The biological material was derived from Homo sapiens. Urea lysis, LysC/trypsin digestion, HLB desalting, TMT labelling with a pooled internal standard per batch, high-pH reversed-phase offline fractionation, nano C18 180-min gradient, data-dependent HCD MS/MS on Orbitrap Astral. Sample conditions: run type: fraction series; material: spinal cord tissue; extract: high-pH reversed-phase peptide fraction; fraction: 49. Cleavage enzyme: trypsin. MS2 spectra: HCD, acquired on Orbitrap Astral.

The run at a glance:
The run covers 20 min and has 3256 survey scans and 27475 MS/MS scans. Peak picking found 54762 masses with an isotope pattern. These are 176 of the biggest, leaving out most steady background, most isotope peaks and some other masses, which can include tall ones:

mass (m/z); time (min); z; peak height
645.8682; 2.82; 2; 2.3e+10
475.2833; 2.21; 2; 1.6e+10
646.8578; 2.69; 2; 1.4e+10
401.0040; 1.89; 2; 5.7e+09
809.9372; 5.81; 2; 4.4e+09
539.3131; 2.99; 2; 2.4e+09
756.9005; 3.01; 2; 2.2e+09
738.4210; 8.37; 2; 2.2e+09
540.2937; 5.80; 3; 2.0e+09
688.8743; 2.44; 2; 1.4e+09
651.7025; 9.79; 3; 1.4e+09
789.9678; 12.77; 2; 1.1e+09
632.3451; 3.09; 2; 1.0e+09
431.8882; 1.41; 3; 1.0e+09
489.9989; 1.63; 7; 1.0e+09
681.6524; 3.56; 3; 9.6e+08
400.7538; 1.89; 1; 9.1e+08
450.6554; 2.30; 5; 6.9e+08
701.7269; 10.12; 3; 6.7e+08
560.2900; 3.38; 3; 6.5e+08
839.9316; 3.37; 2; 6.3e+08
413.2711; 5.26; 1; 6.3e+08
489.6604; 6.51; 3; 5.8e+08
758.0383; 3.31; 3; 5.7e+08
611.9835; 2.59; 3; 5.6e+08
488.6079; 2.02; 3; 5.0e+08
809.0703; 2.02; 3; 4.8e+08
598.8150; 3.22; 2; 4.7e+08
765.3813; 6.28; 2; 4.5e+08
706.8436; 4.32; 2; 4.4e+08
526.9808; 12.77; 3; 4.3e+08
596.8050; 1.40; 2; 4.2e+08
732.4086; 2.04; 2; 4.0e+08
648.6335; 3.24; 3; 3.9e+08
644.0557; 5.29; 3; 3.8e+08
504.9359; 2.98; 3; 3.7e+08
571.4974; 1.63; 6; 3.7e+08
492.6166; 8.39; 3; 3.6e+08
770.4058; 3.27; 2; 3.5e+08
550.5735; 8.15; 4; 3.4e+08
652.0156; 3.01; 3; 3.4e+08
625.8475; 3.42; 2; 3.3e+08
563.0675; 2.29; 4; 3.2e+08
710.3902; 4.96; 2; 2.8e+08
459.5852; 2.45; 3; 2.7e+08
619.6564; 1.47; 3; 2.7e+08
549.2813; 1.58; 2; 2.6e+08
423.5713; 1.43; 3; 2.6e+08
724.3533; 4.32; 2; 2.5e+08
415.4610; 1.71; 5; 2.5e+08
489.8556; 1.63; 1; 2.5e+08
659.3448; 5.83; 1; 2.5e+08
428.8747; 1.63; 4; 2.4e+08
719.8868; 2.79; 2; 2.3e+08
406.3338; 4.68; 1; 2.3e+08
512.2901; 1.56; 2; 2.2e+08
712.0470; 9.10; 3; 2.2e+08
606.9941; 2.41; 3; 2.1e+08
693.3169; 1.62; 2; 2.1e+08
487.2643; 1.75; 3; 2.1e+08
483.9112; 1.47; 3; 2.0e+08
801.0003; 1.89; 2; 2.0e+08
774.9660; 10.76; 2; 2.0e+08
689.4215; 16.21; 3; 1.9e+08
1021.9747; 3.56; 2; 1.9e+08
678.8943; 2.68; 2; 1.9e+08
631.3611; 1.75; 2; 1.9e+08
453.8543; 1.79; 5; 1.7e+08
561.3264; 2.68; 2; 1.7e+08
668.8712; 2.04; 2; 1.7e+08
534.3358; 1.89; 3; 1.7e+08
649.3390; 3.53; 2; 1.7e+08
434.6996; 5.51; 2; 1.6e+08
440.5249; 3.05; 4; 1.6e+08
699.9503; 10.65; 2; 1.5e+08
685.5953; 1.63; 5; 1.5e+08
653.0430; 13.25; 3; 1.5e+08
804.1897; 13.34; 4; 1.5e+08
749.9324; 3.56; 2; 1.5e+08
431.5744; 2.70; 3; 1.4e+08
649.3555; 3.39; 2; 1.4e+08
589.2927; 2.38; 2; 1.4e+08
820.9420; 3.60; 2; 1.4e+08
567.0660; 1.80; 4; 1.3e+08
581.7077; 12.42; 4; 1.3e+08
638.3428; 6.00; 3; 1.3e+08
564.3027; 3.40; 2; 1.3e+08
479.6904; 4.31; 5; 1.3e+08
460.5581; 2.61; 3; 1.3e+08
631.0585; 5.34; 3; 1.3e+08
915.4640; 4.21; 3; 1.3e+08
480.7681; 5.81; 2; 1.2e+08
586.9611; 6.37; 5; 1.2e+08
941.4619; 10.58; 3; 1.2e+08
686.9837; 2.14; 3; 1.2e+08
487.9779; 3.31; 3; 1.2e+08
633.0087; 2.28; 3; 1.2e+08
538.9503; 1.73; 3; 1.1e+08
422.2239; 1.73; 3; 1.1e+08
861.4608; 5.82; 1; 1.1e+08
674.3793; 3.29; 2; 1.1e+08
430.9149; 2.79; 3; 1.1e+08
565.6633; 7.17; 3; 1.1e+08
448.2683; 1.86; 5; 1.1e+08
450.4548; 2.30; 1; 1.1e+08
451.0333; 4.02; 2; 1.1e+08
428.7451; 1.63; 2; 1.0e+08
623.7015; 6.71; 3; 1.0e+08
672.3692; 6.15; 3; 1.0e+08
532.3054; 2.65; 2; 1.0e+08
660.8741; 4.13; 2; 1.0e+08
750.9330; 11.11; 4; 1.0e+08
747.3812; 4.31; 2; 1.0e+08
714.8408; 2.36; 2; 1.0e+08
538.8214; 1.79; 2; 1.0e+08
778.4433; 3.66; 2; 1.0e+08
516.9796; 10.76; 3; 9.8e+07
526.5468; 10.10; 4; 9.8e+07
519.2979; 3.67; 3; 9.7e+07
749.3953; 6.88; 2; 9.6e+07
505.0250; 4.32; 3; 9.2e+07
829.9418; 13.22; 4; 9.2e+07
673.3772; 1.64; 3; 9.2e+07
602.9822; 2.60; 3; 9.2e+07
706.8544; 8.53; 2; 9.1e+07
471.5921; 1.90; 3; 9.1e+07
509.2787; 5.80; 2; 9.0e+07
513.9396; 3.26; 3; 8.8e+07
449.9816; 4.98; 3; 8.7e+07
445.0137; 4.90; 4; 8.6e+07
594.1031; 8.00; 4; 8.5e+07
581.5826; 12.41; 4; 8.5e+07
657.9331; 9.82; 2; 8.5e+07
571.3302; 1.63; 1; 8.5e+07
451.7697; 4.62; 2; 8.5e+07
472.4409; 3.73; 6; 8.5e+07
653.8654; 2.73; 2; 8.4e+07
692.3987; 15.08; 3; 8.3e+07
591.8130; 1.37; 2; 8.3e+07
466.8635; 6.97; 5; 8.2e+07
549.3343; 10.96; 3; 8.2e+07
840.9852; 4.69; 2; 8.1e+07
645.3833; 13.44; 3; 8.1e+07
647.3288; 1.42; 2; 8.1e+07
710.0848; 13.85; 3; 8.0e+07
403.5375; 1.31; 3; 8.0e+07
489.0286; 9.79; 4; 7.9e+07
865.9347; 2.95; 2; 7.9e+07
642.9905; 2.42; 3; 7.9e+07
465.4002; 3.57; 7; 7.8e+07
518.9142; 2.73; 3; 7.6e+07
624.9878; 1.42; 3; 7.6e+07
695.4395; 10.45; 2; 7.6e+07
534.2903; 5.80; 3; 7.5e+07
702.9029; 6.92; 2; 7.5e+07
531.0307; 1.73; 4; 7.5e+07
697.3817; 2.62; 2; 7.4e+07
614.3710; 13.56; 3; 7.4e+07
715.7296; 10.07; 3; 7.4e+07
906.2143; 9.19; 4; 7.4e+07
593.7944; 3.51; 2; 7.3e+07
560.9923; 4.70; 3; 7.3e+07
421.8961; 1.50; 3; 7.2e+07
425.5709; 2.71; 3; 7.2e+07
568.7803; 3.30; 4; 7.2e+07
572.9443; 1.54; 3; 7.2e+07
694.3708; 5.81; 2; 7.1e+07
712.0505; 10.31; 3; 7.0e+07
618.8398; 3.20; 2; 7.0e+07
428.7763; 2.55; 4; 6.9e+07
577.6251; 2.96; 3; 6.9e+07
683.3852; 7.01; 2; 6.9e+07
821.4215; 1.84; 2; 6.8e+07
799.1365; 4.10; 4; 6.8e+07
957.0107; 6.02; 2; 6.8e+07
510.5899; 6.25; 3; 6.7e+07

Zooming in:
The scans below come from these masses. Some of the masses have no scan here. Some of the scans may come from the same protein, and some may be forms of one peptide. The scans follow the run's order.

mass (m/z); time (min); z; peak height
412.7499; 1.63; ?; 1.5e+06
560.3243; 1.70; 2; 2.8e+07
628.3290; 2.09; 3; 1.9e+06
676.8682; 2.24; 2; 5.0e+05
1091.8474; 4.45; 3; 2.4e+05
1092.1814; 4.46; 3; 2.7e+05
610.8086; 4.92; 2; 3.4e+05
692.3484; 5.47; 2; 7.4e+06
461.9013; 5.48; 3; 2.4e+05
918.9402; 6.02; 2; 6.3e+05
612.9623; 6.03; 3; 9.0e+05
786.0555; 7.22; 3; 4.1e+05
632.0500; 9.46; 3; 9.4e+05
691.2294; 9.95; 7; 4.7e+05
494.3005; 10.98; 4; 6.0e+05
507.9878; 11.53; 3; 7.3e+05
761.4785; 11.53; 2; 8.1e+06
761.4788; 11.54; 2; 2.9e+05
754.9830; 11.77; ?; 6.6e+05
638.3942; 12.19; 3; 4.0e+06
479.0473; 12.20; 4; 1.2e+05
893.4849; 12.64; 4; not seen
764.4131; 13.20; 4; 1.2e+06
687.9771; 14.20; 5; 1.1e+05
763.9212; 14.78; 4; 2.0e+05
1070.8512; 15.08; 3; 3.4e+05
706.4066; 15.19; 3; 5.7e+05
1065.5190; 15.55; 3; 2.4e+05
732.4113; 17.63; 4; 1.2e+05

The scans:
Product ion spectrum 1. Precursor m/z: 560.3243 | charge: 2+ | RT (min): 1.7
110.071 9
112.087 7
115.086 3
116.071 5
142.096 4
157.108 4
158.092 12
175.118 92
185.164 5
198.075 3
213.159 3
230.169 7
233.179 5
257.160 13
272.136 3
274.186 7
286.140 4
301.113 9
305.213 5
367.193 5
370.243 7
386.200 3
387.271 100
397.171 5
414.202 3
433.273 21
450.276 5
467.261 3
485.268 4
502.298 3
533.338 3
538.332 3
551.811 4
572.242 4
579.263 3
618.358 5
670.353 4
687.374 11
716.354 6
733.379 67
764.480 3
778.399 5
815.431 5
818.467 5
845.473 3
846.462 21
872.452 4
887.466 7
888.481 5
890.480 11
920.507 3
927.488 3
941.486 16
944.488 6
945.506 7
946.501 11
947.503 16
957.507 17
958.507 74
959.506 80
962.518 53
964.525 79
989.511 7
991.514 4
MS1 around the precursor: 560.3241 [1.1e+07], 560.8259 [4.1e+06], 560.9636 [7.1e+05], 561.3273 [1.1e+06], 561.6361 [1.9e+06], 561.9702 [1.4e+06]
Ranked matches:
1. [TMTpro]-QQGDLVR [0.98]
Protein: Glycine--tRNA ligase (GARS1, P41250)
Peak identities:
387.271	y3
175.118	y1
733.379	b4
846.462	b5
433.273	b1
257.160	y2-NH3
158.092	y1-NH3
687.374	y6
301.113	internal QGD
274.186	y2
370.243	y3-NH3
112.087	imm. R-NH3
716.354	b4-NH3
818.467	a5
185.164	internal LV-CO
305.213	cleaved tag
618.358	b3
286.140	internal GDL
551.811	prec-NH3^2
670.353	y6-NH3
157.108	y1-H2O
485.268	y4-NH3
533.338	a2
502.298	y4
213.159	internal LV

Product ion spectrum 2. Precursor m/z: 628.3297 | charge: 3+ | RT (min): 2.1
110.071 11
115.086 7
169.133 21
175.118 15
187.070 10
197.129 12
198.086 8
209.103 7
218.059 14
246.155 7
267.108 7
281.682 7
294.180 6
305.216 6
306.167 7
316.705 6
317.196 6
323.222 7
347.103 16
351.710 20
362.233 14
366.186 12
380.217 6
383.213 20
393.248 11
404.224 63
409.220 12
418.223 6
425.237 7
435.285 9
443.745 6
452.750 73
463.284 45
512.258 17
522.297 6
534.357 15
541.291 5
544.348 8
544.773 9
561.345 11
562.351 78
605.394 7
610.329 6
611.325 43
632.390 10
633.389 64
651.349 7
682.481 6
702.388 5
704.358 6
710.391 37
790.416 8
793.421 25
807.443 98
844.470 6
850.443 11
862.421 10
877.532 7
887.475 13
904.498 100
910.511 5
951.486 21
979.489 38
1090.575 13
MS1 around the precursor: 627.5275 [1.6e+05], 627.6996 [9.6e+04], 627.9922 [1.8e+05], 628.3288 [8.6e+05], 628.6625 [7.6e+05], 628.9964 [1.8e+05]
Ranked matches:
1. [TMTpro]-GTVAC[Carbamidomethyl]GEPPVVEHAR [0.99]
Protein: Aggrecan core protein (ACAN, P16112)
Peak identities:
904.498	y8
807.443	y7
562.351	b3
452.750	y8^2
633.389	b4
404.224	y7^2
463.284	b2
611.325	y5
979.489	b7
710.391	y6
793.421	b5
169.133	internal PV-CO
951.486	a7
383.213	y3
512.258	y4
347.103	internal C[Carbamidomethyl]GE
175.118	y1
534.357	a3
218.059	internal C[Carbamidomethyl]G
362.233	b1
1090.575	y10
887.475	y8-NH3
366.186	y3-NH3
197.129	internal PV
110.071	imm. H
850.443	b6
393.248	internal PPVV
187.070	internal GE
435.285	a2
790.416	y7-NH3
544.348	b3-H2O
267.108	internal EH
246.155	y2
209.103	internal HA
306.167	y5^2
425.237	internal PVVE
605.394	a4
305.216	cleaved tag
443.745	y8-H2O^2
294.180	internal PPV

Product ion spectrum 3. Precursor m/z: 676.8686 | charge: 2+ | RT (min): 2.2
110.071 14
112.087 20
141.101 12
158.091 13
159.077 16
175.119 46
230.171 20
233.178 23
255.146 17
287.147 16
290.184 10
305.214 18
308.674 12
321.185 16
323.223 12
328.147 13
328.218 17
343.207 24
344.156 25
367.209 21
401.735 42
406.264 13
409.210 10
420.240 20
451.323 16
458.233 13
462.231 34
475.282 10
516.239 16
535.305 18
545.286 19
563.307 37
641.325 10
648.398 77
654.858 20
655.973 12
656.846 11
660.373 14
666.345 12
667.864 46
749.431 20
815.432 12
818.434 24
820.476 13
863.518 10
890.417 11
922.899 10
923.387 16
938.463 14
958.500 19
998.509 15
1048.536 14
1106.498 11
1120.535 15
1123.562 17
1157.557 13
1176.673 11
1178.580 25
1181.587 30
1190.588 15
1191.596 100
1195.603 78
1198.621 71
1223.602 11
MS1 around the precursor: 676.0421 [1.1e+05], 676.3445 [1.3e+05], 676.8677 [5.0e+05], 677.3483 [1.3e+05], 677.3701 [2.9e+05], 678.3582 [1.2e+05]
Ranked matches:
1. [TMTpro]-TELTAATGER [0.99]
Protein: Disco-interacting protein 2 homolog B (DIP2B, Q9P265)
Peak identities:
648.398	b3
175.119	y1
667.864	prec-H2O^2
462.231	y4
344.156	y3-NH3
818.434	y8
749.431	b4
112.087	imm. R-NH3
305.214	cleaved tag
535.305	b2
516.239	y5-NH3
820.476	b5
158.091	y1-NH3
406.264	b1

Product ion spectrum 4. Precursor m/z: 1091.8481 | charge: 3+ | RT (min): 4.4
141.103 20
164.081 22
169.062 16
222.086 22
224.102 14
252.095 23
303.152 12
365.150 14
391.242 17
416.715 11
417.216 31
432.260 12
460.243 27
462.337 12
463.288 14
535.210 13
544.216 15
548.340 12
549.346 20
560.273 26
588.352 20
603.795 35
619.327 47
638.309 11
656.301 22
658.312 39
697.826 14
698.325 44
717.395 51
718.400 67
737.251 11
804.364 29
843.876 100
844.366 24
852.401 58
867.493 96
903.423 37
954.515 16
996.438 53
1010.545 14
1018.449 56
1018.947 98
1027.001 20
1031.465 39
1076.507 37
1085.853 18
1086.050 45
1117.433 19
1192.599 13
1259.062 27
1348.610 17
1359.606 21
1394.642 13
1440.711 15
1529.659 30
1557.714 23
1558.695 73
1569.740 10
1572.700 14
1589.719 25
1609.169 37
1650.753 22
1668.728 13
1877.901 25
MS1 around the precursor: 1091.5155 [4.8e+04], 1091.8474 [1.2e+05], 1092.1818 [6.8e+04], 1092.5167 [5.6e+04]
Ranked matches:
1. [TMTpro]-STFVQSPADAC[Carbamidomethyl]TPPDTSSASEDEGSLRR with an M+1 precursor [0.90]
Protein: Disco-interacting protein 2 homolog B (DIP2B, Q9P265)
Peak identities:
843.876	y16-NH3^2
1018.947	y19^2 iso1
867.493	b5
718.400	y6 iso1
852.401	y16^2
1018.449	y19^2
717.395	y6
698.325	y13^2 iso1
1031.465	y9-NH3
603.795	y11^2
417.216	y7^2 iso1
1259.062	y24-NH3^2
560.273	y10^2
1589.719	y15-NH3
588.352	y5
1085.853	prec-NH3^3
954.515	b6
697.826	y13^2
1394.642	y13
638.309	y12-H2O^2
416.715	y7^2
1569.740	b12

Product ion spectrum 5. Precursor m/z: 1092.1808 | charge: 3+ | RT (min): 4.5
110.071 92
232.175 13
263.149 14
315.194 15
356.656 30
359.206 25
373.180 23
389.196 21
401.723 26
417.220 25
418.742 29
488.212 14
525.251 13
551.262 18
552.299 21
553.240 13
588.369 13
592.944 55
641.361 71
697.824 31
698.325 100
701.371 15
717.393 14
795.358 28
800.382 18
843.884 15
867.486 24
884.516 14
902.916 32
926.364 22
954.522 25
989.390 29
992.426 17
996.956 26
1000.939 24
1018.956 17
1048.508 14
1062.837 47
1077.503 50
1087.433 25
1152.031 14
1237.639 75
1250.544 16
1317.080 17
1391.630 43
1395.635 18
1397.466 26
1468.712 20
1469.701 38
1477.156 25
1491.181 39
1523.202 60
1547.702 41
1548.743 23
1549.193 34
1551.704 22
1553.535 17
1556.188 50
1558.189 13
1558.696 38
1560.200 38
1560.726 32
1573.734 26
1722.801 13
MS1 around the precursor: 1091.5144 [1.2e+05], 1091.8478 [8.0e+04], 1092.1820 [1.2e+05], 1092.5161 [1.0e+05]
Ranked matches:
1. [TMTpro]-STFVQSPADAC[Carbamidomethyl]TPPDTSSASEDEGSLRR with an M+2 precursor [0.90]
Protein: Disco-interacting protein 2 homolog B (DIP2B, Q9P265)
Peak identities:
698.325	y13^2 iso1
1237.639	b9
902.916	y17^2
697.824	y13^2
795.358	y15-NH3^2
954.522	b6
359.206	y6^2
867.486	b5
1468.712	b11
551.262	y10-H2O^2
1317.080	y25^2
843.884	y16-NH3^2
717.393	y6
1048.508	y9
588.369	y5

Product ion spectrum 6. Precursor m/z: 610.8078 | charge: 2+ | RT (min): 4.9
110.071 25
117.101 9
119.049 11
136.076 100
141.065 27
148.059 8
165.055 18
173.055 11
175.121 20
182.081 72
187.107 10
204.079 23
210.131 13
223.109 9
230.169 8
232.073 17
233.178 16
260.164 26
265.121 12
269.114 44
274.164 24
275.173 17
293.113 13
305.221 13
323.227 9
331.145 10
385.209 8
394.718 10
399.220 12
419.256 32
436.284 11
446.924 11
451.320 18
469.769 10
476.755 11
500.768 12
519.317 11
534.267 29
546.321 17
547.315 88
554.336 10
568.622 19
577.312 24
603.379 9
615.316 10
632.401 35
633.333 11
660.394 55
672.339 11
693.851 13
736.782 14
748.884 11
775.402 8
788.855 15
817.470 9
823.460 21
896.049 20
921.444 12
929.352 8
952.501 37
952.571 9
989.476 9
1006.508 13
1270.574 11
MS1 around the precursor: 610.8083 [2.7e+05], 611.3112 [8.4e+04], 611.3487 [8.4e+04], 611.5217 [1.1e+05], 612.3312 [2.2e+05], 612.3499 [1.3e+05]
Ranked matches:
1. [TMTpro]-NQLYESY [0.99]
Protein: Sec1 family domain-containing protein 1 (SCFD1, Q8WVM8)
Peak identities:
136.076	imm. Y
547.315	b2
182.081	y1
660.394	b3
269.114	y2
952.501	b5
632.401	a3
419.256	b1
823.460	b4
519.317	a2

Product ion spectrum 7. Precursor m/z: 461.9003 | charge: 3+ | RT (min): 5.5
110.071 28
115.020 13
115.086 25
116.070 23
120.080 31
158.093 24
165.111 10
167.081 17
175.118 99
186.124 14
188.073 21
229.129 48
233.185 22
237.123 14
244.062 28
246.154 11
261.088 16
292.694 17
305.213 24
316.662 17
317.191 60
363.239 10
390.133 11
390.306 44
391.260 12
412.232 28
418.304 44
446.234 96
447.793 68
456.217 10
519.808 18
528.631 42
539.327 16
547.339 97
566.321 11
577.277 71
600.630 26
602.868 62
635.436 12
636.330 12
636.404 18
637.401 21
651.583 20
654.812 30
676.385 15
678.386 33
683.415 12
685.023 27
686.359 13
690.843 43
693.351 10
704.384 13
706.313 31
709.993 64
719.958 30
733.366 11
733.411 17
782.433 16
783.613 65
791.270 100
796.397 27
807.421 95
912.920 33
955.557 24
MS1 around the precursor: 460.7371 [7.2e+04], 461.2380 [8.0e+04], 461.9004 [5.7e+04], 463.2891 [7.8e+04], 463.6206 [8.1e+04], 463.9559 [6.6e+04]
Ranked matches:
1. [TMTpro]-LEMEMEAAR [0.99]
Protein: Non-POU domain-containing octamer-binding protein (NONO, Q15233)
Peak identities:
175.118	y1
547.339	b2
446.234	y4
807.421	b4
577.277	y5
317.191	y3
229.129	y2-NH3
418.304	b1
390.306	a1
678.386	b3
706.313	y6
305.213	cleaved tag
158.093	y1-NH3
246.154	y2
390.133	internal EME

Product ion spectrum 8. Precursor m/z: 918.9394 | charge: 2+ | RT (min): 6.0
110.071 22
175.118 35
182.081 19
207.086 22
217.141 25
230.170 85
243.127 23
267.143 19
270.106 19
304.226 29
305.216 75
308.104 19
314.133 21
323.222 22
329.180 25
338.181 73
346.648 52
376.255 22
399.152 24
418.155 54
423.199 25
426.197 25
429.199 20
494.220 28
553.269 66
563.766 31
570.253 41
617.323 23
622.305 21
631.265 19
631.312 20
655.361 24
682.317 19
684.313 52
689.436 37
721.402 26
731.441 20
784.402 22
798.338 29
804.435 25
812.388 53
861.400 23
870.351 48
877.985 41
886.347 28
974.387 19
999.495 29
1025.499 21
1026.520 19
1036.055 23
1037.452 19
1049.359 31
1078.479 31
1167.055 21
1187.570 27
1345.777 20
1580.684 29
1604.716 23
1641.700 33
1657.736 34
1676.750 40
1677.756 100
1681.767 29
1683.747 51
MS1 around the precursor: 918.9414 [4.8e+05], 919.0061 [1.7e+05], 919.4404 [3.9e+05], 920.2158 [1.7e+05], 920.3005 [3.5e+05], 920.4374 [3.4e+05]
Ranked matches:
1. [TMTpro]-AFC[Carbamidomethyl]ETLEETNYR [0.99]
Protein: Sorting nexin-16 (SNX16, P57768)
Peak identities:
338.181	y2
553.269	y4
812.388	b4
175.118	y1
655.361	a3
376.255	b1
1025.499	y8
1026.520	b6
682.317	y5

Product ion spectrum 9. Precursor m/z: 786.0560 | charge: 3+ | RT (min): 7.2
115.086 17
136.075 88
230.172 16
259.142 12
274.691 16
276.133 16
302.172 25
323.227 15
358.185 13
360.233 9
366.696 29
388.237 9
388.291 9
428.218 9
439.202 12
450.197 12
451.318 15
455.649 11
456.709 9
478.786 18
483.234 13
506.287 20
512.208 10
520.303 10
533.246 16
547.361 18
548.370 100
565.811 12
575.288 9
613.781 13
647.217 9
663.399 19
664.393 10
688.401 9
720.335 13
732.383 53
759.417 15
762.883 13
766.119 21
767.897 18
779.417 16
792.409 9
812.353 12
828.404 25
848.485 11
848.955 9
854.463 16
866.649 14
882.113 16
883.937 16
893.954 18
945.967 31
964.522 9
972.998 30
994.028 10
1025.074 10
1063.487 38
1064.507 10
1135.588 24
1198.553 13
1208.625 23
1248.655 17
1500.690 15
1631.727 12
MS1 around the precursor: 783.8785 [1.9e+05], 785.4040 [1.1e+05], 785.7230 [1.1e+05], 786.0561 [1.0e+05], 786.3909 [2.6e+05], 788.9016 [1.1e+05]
Ranked matches:
1. [TMTpro]-SNPETDDYRYFDPK[TMTpro] with an M+1 precursor [0.60]
2. something unlisted [0.40]
Protein: Sec1 family domain-containing protein 1 (SCFD1, Q8WVM8), if the peptide is right
Peak identities:
548.370	y2
136.075	imm. Y
732.383	b4
1063.487	b7
506.287	b2
663.399	y3
274.691	y2^2
451.318	y1
483.234	internal YRY

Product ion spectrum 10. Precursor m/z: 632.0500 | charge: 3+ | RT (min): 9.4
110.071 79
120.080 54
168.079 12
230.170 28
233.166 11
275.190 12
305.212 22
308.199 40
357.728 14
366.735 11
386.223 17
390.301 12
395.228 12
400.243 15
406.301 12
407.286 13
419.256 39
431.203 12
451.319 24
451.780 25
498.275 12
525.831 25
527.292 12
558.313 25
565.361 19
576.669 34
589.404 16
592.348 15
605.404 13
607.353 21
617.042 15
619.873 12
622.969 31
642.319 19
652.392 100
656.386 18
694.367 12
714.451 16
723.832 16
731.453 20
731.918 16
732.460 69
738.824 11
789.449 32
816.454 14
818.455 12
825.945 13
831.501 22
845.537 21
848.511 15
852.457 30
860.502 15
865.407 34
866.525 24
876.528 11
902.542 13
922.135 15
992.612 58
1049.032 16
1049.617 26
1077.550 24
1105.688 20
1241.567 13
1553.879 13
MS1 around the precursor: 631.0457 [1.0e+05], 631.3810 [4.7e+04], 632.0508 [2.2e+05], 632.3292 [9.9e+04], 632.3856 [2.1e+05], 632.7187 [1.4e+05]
Ranked matches:
1. [TMTpro]-NITVLFLHSNK[TMTpro] [0.99]
Protein: Erbin (ERBIN, Q96RT1)
Peak identities:
652.392	y3
110.071	imm. H
732.460	b4
992.612	b6
120.080	imm. F
419.256	b1
789.449	y4
1049.617	y6
451.780	y5^2
451.319	y1
305.212	cleaved tag
845.537	b5
1105.688	b7
565.361	y2
656.386	b9-H2O^2
386.223	y4-H2O^2
714.451	b4-H2O
902.542	y5
605.404	a3
395.228	y4^2

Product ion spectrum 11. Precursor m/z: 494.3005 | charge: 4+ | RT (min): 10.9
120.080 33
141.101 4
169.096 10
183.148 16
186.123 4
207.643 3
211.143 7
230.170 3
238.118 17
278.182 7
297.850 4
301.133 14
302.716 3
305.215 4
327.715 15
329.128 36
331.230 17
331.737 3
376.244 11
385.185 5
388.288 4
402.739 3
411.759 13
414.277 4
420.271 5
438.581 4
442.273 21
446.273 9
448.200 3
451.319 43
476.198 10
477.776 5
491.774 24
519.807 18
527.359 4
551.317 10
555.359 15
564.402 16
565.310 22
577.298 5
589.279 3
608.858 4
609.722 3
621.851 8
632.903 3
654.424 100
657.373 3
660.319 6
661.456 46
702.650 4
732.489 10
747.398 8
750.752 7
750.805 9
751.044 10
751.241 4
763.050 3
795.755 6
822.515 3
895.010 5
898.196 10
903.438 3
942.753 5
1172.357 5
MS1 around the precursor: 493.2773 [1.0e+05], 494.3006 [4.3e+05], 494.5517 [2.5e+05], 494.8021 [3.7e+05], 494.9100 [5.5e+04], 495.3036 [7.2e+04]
Ranked matches:
1. [TMTpro]-HIVPAC[Carbamidomethyl]FLAPLK[TMTpro] [0.99]
Protein: Exportin-T (XPOT, O43592)
Peak identities:
654.424	b3
661.456	y3
451.319	y1
329.128	internal PAC[Carbamidomethyl]
120.080	imm. F
491.774	b6^2
565.310	b7^2
442.273	b1
331.230	y3^2
183.148	internal PL-CO
564.402	y2
555.359	b2
327.715	b3^2
411.759	b5^2
376.244	b4^2
732.489	y4
476.198	internal PAC[Carbamidomethyl]F
169.096	internal PA
621.851	b8^2
211.143	internal PL
278.182	b2^2
660.319	internal PAC[Carbamidomethyl]FLA
414.277	a1
141.101	internal PA-CO
305.215	cleaved tag
527.359	a2
822.515	b5
589.279	internal PAC[Carbamidomethyl]FL
657.373	b9^2

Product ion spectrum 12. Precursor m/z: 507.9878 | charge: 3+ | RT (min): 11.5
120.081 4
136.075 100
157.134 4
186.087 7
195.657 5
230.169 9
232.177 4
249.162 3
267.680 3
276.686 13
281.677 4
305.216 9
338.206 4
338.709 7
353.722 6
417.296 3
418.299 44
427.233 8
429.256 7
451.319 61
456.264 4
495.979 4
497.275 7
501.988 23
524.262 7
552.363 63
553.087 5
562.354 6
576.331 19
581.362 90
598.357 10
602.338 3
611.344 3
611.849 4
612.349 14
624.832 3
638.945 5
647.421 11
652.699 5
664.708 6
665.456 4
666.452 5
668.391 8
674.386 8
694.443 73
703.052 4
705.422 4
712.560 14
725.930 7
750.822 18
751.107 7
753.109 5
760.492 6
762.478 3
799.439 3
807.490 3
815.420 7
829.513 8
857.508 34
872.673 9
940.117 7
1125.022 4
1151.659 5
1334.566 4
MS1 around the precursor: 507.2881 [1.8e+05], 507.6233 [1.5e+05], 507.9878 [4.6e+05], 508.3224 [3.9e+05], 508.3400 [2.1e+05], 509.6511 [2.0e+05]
Ranked matches:
1. [TMTpro]-IYLYLTK[TMTpro] [0.98]
Protein: Glycine--tRNA ligase (GARS1, P41250)
Peak identities:
136.075	imm. Y
581.362	b2
694.443	b3
552.363	y2
451.319	y1
418.299	b1
857.508	b4
501.988	prec-H2O^3
276.686	y2^2
305.216	cleaved tag
829.513	a4
666.452	a3
665.456	y3
267.680	y2-H2O^2

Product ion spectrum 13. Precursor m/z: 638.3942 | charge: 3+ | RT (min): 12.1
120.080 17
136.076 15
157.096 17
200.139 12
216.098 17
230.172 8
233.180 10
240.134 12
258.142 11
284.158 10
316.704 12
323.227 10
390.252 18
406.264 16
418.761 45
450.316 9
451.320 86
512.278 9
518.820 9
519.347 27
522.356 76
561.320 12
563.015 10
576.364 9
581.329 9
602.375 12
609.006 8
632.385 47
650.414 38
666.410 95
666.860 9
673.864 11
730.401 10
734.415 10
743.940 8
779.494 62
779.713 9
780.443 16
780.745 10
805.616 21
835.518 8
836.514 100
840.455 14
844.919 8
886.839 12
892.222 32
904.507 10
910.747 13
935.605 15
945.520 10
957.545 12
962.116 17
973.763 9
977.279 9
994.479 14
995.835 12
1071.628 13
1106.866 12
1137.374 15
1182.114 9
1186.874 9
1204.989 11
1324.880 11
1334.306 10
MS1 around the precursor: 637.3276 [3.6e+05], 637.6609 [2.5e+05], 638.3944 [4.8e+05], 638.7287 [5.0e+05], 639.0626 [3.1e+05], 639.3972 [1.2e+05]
Ranked matches:
1. [TMTpro]-TLFLGVTNLQAK[TMTpro] [0.99]
Protein: Collagen alpha-1(XIV) chain (COL14A1, Q05707)
Peak identities:
836.514	b5
666.410	b3
451.320	y1
522.356	y2
779.494	b4
632.385	prec-H2O^3
650.414	y3
519.347	b2
157.096	internal GV
120.080	imm. F
216.098	internal TN
406.264	b1
935.605	b6
240.134	internal GVT-H2O
258.142	internal GVT

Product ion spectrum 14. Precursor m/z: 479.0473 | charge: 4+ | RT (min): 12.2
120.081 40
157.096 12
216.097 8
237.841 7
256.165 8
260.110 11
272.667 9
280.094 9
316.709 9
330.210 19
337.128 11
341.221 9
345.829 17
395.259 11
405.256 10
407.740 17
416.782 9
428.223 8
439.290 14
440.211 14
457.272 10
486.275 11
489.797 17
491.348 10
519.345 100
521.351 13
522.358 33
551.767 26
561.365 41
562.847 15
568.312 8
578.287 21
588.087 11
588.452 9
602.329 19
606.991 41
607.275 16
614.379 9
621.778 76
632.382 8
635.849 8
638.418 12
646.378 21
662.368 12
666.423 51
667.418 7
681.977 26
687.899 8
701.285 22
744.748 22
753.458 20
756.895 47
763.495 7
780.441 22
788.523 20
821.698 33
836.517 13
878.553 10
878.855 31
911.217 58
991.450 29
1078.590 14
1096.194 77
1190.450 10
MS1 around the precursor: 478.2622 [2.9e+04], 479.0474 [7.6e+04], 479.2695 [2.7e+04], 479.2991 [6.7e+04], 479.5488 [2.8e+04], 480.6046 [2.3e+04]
The same neutral mass as scan 13, at another charge and at about the same time. The peaks in common include scan 13's b2, b5 and y2.
Ranked matches:
1. [TMTpro]-TLFLGVTNLQAK[TMTpro] [0.99]
Protein: Collagen alpha-1(XIV) chain (COL14A1, Q05707)
Peak identities:
519.345	b2
120.081	imm. F
522.358	y2
489.797	y6^2
836.517	b5
638.418	a3
491.348	a2
763.495	y4

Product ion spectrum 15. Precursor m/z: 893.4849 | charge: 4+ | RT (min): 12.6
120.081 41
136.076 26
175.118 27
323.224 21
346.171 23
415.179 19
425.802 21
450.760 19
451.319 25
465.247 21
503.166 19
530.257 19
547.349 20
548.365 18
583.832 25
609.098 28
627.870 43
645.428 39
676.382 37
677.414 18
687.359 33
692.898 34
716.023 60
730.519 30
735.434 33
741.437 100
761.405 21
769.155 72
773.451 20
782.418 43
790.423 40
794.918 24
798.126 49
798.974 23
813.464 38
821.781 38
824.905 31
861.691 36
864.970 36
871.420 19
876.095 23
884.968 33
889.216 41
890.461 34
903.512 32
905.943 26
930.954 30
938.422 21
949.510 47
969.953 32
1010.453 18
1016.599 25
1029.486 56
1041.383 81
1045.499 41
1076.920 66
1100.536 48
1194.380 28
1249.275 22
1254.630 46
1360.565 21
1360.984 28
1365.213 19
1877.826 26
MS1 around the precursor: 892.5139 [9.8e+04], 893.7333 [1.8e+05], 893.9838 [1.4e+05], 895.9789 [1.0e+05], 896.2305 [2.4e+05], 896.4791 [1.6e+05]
Ranked matches:
1. [TMTpro]-ELENLLSQEEEENIVLEEENK[TMTpro]K[TMTpro] [0.90]
Protein: Golgin subfamily B member 1 (GOLGB1, Q14789)
Peak identities:
790.423	b4
676.382	b3
692.898	y6^2
903.512	b5
451.319	y1
1016.599	b6
798.974	y8^2

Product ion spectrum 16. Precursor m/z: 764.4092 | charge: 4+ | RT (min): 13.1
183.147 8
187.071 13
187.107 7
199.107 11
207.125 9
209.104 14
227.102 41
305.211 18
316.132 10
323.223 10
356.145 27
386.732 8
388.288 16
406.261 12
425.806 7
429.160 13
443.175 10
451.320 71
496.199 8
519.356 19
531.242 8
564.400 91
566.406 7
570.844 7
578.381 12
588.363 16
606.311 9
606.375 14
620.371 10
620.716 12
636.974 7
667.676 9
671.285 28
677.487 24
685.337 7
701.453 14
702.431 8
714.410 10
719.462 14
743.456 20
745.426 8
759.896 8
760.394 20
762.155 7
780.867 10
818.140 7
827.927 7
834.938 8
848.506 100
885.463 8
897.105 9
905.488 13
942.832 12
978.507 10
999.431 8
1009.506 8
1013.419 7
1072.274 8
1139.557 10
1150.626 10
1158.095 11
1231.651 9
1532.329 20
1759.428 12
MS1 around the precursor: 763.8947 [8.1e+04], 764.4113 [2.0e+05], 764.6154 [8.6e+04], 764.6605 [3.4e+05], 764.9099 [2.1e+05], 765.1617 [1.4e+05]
Ranked matches:
1. [TMTpro]-TLSLEPEESLDVSETEGEQILK[TMTpro] [0.90]
Protein: Sorting nexin-16 (SNX16, P57768)
Peak identities:
848.506	b5
564.400	y2
451.320	y1
227.102	internal EP
671.285	internal PEESLD
356.145	internal EPE
677.487	y3
305.211	cleaved tag
588.363	b3-H2O
606.375	b3
719.462	b4
701.453	b4-H2O
187.071	internal EG
406.261	b1
578.381	a3
199.107	internal EP-CO
443.175	internal PEES
187.107	internal VS

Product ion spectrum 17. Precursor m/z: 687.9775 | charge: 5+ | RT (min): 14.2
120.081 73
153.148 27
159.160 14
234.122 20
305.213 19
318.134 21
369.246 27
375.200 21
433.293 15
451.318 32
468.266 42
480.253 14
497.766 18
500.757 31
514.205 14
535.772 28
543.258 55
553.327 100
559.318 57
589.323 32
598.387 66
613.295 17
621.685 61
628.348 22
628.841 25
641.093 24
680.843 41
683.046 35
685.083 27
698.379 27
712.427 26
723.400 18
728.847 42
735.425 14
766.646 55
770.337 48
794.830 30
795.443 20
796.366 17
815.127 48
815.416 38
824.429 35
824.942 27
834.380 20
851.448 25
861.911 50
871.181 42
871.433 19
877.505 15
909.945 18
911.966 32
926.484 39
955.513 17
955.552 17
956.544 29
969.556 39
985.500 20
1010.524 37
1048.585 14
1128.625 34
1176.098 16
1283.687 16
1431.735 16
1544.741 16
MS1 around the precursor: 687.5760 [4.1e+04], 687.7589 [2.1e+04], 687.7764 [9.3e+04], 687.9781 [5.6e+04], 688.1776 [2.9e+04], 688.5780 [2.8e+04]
Ranked matches:
1. [TMTpro]-TFIGPGGNMPGYLRPETAQGIFLNFK[TMTpro] with an M+2 precursor [0.90]
Protein: Glycine--tRNA ligase (GARS1, P41250)
Peak identities:
553.327	b2
120.081	imm. F
598.387	y2
969.556	y14^2
451.318	y1
712.427	y3
305.213	cleaved tag
955.552	y5-NH3
877.505	b6

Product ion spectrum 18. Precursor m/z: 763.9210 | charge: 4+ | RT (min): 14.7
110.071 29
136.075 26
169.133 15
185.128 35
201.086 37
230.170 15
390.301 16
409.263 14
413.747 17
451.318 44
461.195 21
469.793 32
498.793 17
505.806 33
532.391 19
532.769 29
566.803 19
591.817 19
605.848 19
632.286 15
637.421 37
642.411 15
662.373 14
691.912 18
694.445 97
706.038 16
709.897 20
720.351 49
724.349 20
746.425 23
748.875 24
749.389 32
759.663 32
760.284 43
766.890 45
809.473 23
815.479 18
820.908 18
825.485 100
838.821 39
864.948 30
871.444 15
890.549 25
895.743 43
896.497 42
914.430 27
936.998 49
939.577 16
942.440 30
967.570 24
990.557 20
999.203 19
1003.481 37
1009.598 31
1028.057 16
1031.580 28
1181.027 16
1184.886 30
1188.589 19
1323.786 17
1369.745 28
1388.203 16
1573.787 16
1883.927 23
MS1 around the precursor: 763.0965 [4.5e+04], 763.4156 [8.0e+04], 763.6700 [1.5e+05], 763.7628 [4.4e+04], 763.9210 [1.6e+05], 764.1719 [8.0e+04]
Ranked matches:
1. [TMTpro]-LLYMLAEALPVSHGAHFSGDVSK[TMTpro] with an M+2 precursor [0.90]
Protein: Exportin-T (XPOT, O43592)
Peak identities:
825.485	b4
694.445	b3
766.890	y12^2
451.318	y1
896.497	y6
637.421	y3
1009.598	b6
864.948	y14^2
110.071	imm. H
136.075	imm. Y
809.473	y5
390.301	a1

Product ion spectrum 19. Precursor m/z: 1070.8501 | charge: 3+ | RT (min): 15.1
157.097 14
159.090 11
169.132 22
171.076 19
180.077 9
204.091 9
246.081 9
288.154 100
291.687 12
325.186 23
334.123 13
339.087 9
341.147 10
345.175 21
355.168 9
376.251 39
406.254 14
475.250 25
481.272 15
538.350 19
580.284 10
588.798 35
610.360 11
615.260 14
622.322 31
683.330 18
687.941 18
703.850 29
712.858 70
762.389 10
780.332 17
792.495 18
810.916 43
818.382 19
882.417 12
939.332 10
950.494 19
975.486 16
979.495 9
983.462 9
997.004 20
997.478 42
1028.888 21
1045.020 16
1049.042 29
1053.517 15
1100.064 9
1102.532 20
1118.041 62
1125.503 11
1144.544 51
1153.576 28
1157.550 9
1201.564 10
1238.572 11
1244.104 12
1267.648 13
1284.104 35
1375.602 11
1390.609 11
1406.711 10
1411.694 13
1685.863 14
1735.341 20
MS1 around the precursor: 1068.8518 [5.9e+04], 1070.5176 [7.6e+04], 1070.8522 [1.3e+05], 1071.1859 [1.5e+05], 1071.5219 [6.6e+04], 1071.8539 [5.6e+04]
Ranked matches:
1. [TMTpro]-APHPDQPEFTPVQDELEAMELWGP[Oxidation]GV with an M+1 precursor [0.90]
Protein: Collagen alpha-1(XIV) chain (COL14A1, Q05707)
Peak identities:
288.154	y3
712.858	b10^2
1118.041	b17^2
1144.544	b18-H2O^2
810.916	b12^2
376.251	b1
588.798	b8^2
703.850	b10-H2O^2
325.186	internal PVQ
345.175	y4
171.076	internal GP[Oxidation]
950.494	b6
1045.020	b16-NH3^2
1053.517	b16^2
157.097	y2-H2O
610.360	b3
159.090	imm. W
580.284	b8-NH3^2
1406.711	b10-H2O

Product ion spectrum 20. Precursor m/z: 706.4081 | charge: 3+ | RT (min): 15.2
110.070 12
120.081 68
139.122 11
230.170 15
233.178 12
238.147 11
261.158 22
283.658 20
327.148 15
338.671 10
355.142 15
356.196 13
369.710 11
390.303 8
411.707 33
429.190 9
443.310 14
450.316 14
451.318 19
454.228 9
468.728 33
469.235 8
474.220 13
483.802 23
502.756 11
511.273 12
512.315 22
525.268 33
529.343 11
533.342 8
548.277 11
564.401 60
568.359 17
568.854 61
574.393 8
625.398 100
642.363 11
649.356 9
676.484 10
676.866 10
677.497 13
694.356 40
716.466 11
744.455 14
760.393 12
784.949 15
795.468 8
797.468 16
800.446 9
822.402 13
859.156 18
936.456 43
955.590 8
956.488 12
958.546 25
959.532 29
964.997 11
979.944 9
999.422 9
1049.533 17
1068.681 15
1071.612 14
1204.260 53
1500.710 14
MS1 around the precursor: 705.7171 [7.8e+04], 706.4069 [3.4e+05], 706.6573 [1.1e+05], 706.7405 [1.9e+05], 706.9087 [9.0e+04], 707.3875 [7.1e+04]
Ranked matches:
1. [TMTpro]-C[Carbamidomethyl]TQQNILFMLLK[TMTpro] [0.99]
Protein: Calcium-binding protein 39 (CAB39, Q9Y376)
Peak identities:
120.081	imm. F
564.401	y2
936.456	b5
694.356	b3
451.318	y1
1049.533	b6
1068.681	y6
677.497	y3
822.402	b4
548.277	b2-H2O
955.590	y5

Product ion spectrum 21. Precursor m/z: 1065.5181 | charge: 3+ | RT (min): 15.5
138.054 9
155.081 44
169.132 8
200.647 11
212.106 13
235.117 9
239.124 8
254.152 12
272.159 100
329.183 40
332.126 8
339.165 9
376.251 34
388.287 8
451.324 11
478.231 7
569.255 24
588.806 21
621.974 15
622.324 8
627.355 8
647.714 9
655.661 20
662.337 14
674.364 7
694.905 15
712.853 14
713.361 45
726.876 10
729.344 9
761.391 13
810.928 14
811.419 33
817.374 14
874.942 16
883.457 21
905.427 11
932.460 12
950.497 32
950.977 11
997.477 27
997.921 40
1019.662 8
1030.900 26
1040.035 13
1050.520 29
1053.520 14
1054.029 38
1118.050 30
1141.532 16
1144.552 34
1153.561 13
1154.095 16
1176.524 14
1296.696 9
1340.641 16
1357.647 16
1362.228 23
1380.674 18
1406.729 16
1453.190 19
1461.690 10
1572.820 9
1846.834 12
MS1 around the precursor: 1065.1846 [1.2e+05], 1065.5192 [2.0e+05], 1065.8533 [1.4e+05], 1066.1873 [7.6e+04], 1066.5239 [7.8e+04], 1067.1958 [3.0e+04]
Ranked matches:
1. [TMTpro]-APHPDQPEFTPVQDELEAMELWGPGV with an M+1 precursor [0.99]
Protein: Collagen alpha-1(XIV) chain (COL14A1, Q05707)
Peak identities:
272.159	y3
713.361	b10^2 iso1
329.183	y4
1054.029	b16^2 iso1
1144.552	b18-H2O^2
376.251	b1
950.497	b6
1118.050	b17^2
569.255	internal PVQDE
588.806	b8^2
1453.190	b23-NH3^2
874.942	b13^2
1406.729	b10-H2O
662.337	b9^2
712.853	b10^2
1053.520	b16^2
810.928	b12^2
761.391	b11^2
1153.561	b18^2
932.460	b14^2
1461.690	b23^2
332.126	internal EAM

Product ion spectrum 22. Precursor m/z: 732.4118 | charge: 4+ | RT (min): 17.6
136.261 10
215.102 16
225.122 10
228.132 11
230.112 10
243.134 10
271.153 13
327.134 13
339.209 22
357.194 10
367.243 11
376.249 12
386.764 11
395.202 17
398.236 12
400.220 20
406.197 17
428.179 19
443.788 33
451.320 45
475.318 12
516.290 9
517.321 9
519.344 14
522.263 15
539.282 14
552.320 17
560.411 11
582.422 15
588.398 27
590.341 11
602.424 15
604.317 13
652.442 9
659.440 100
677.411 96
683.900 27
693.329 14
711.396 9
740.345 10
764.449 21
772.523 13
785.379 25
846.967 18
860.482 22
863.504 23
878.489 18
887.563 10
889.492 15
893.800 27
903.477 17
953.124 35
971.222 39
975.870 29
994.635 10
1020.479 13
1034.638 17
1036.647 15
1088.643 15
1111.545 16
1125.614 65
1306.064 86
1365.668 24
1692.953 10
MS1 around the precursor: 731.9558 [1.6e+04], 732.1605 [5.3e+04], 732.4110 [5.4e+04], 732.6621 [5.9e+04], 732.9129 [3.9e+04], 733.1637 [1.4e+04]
Ranked matches:
1. [TMTpro]-LGLALNFSVFYYEILNSPEK[TMTpro] with an M+1 precursor [0.99]
Protein: 14-3-3 protein zeta/delta (YWHAZ, P63104) (or a close relative)
Peak identities:
659.440	b4
677.411	y3
451.320	y1
588.398	b3
339.209	y3^2
860.482	y5-H2O
764.449	y4
428.179	internal NSPE
878.489	y5
903.477	y12^2
406.197	internal YEI
772.523	b5
475.318	b2
560.411	a3
1692.953	b12

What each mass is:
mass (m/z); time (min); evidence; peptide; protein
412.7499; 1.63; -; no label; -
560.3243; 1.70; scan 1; [TMTpro]-QQGDLVR; GARS1
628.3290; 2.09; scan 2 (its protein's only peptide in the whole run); [TMTpro]-GTVAC[Carbamidomethyl]GEPPVVEHAR; ACAN (rests on one peptide)
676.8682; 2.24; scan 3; [TMTpro]-TELTAATGER; DIP2B
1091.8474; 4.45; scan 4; [TMTpro]-STFVQSPADAC[Carbamidomethyl]TPPDTSSASEDEGSLRR with an M+1 precursor; DIP2B
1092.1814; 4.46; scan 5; [TMTpro]-STFVQSPADAC[Carbamidomethyl]TPPDTSSASEDEGSLRR with an M+2 precursor; DIP2B
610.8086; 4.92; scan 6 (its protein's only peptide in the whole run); [TMTpro]-NQLYESY; SCFD1 (rests on one peptide)
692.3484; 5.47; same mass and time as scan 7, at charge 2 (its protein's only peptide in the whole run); [TMTpro]-LEMEMEAAR; NONO (rests on one peptide)
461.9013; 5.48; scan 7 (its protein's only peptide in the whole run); [TMTpro]-LEMEMEAAR; NONO (rests on one peptide)
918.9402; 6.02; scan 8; [TMTpro]-AFC[Carbamidomethyl]ETLEETNYR; SNX16
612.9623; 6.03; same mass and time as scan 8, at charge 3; [TMTpro]-AFC[Carbamidomethyl]ETLEETNYR; SNX16
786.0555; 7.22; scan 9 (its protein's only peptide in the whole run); [TMTpro]-SNPETDDYRYFDPK[TMTpro] with an M+1 precursor (uncertain); SCFD1, if the peptide is right (rests on one peptide)
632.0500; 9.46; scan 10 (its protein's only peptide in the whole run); [TMTpro]-NITVLFLHSNK[TMTpro]; ERBIN (rests on one peptide)
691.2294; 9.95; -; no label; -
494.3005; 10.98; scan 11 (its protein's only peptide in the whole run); [TMTpro]-HIVPAC[Carbamidomethyl]FLAPLK[TMTpro]; XPOT (rests on one peptide)
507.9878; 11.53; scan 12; [TMTpro]-IYLYLTK[TMTpro]; GARS1
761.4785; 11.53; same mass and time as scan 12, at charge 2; [TMTpro]-IYLYLTK[TMTpro]; GARS1
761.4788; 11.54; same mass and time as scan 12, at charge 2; [TMTpro]-IYLYLTK[TMTpro]; GARS1
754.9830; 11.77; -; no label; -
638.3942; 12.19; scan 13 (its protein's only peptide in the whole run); [TMTpro]-TLFLGVTNLQAK[TMTpro]; COL14A1 (rests on one peptide)
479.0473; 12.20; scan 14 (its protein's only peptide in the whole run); [TMTpro]-TLFLGVTNLQAK[TMTpro]; COL14A1 (rests on one peptide)
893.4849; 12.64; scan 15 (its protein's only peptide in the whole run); [TMTpro]-ELENLLSQEEEENIVLEEENK[TMTpro]K[TMTpro]; GOLGB1 (rests on one peptide)
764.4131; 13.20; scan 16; [TMTpro]-TLSLEPEESLDVSETEGEQILK[TMTpro]; SNX16
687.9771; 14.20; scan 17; [TMTpro]-TFIGPGGNMPGYLRPETAQGIFLNFK[TMTpro] with an M+2 precursor; GARS1
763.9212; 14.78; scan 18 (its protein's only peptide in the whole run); [TMTpro]-LLYMLAEALPVSHGAHFSGDVSK[TMTpro] with an M+2 precursor; XPOT (rests on one peptide)
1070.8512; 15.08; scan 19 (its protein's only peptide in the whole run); [TMTpro]-APHPDQPEFTPVQDELEAMELWGP[Oxidation]GV with an M+1 precursor; COL14A1 (rests on one peptide)
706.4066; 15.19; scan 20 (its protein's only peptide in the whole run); [TMTpro]-C[Carbamidomethyl]TQQNILFMLLK[TMTpro]; CAB39 (rests on one peptide)
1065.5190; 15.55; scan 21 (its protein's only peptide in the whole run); [TMTpro]-APHPDQPEFTPVQDELEAMELWGPGV with an M+1 precursor; COL14A1 (rests on one peptide)
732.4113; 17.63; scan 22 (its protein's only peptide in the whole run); [TMTpro]-LGLALNFSVFYYEILNSPEK[TMTpro] with an M+1 precursor; YWHAZ (or a close relative) (rests on one peptide)

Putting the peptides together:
- Scans 1, 12 and 17: 3 peptides of Glycine--tRNA ligase (GARS1, P41250). These scans cover residues 73-79, 284-309 and 413-419 of its 739 residues.
- Scans 3, 4 and 5: 2 peptides of Disco-interacting protein 2 homolog B (DIP2B, Q9P265). These scans cover residues 129-156 and 1444-1453 of its 1576 residues.
- Scans 8 and 16: 2 peptides of Sorting nexin-16 (SNX16, P57768). These scans cover residues 228-239 and 274-295 of its 344 residues.
- Scans 11 and 18: 2 peptides of Exportin-T (XPOT, O43592). These scans cover residues 452-474 and 872-883 of its 962 residues.
- Scans 13, 14, 19 and 21: 2 peptides of Collagen alpha-1(XIV) chain (COL14A1, Q05707). These scans cover residues 917-928 and 1771-1796 of its 1796 residues.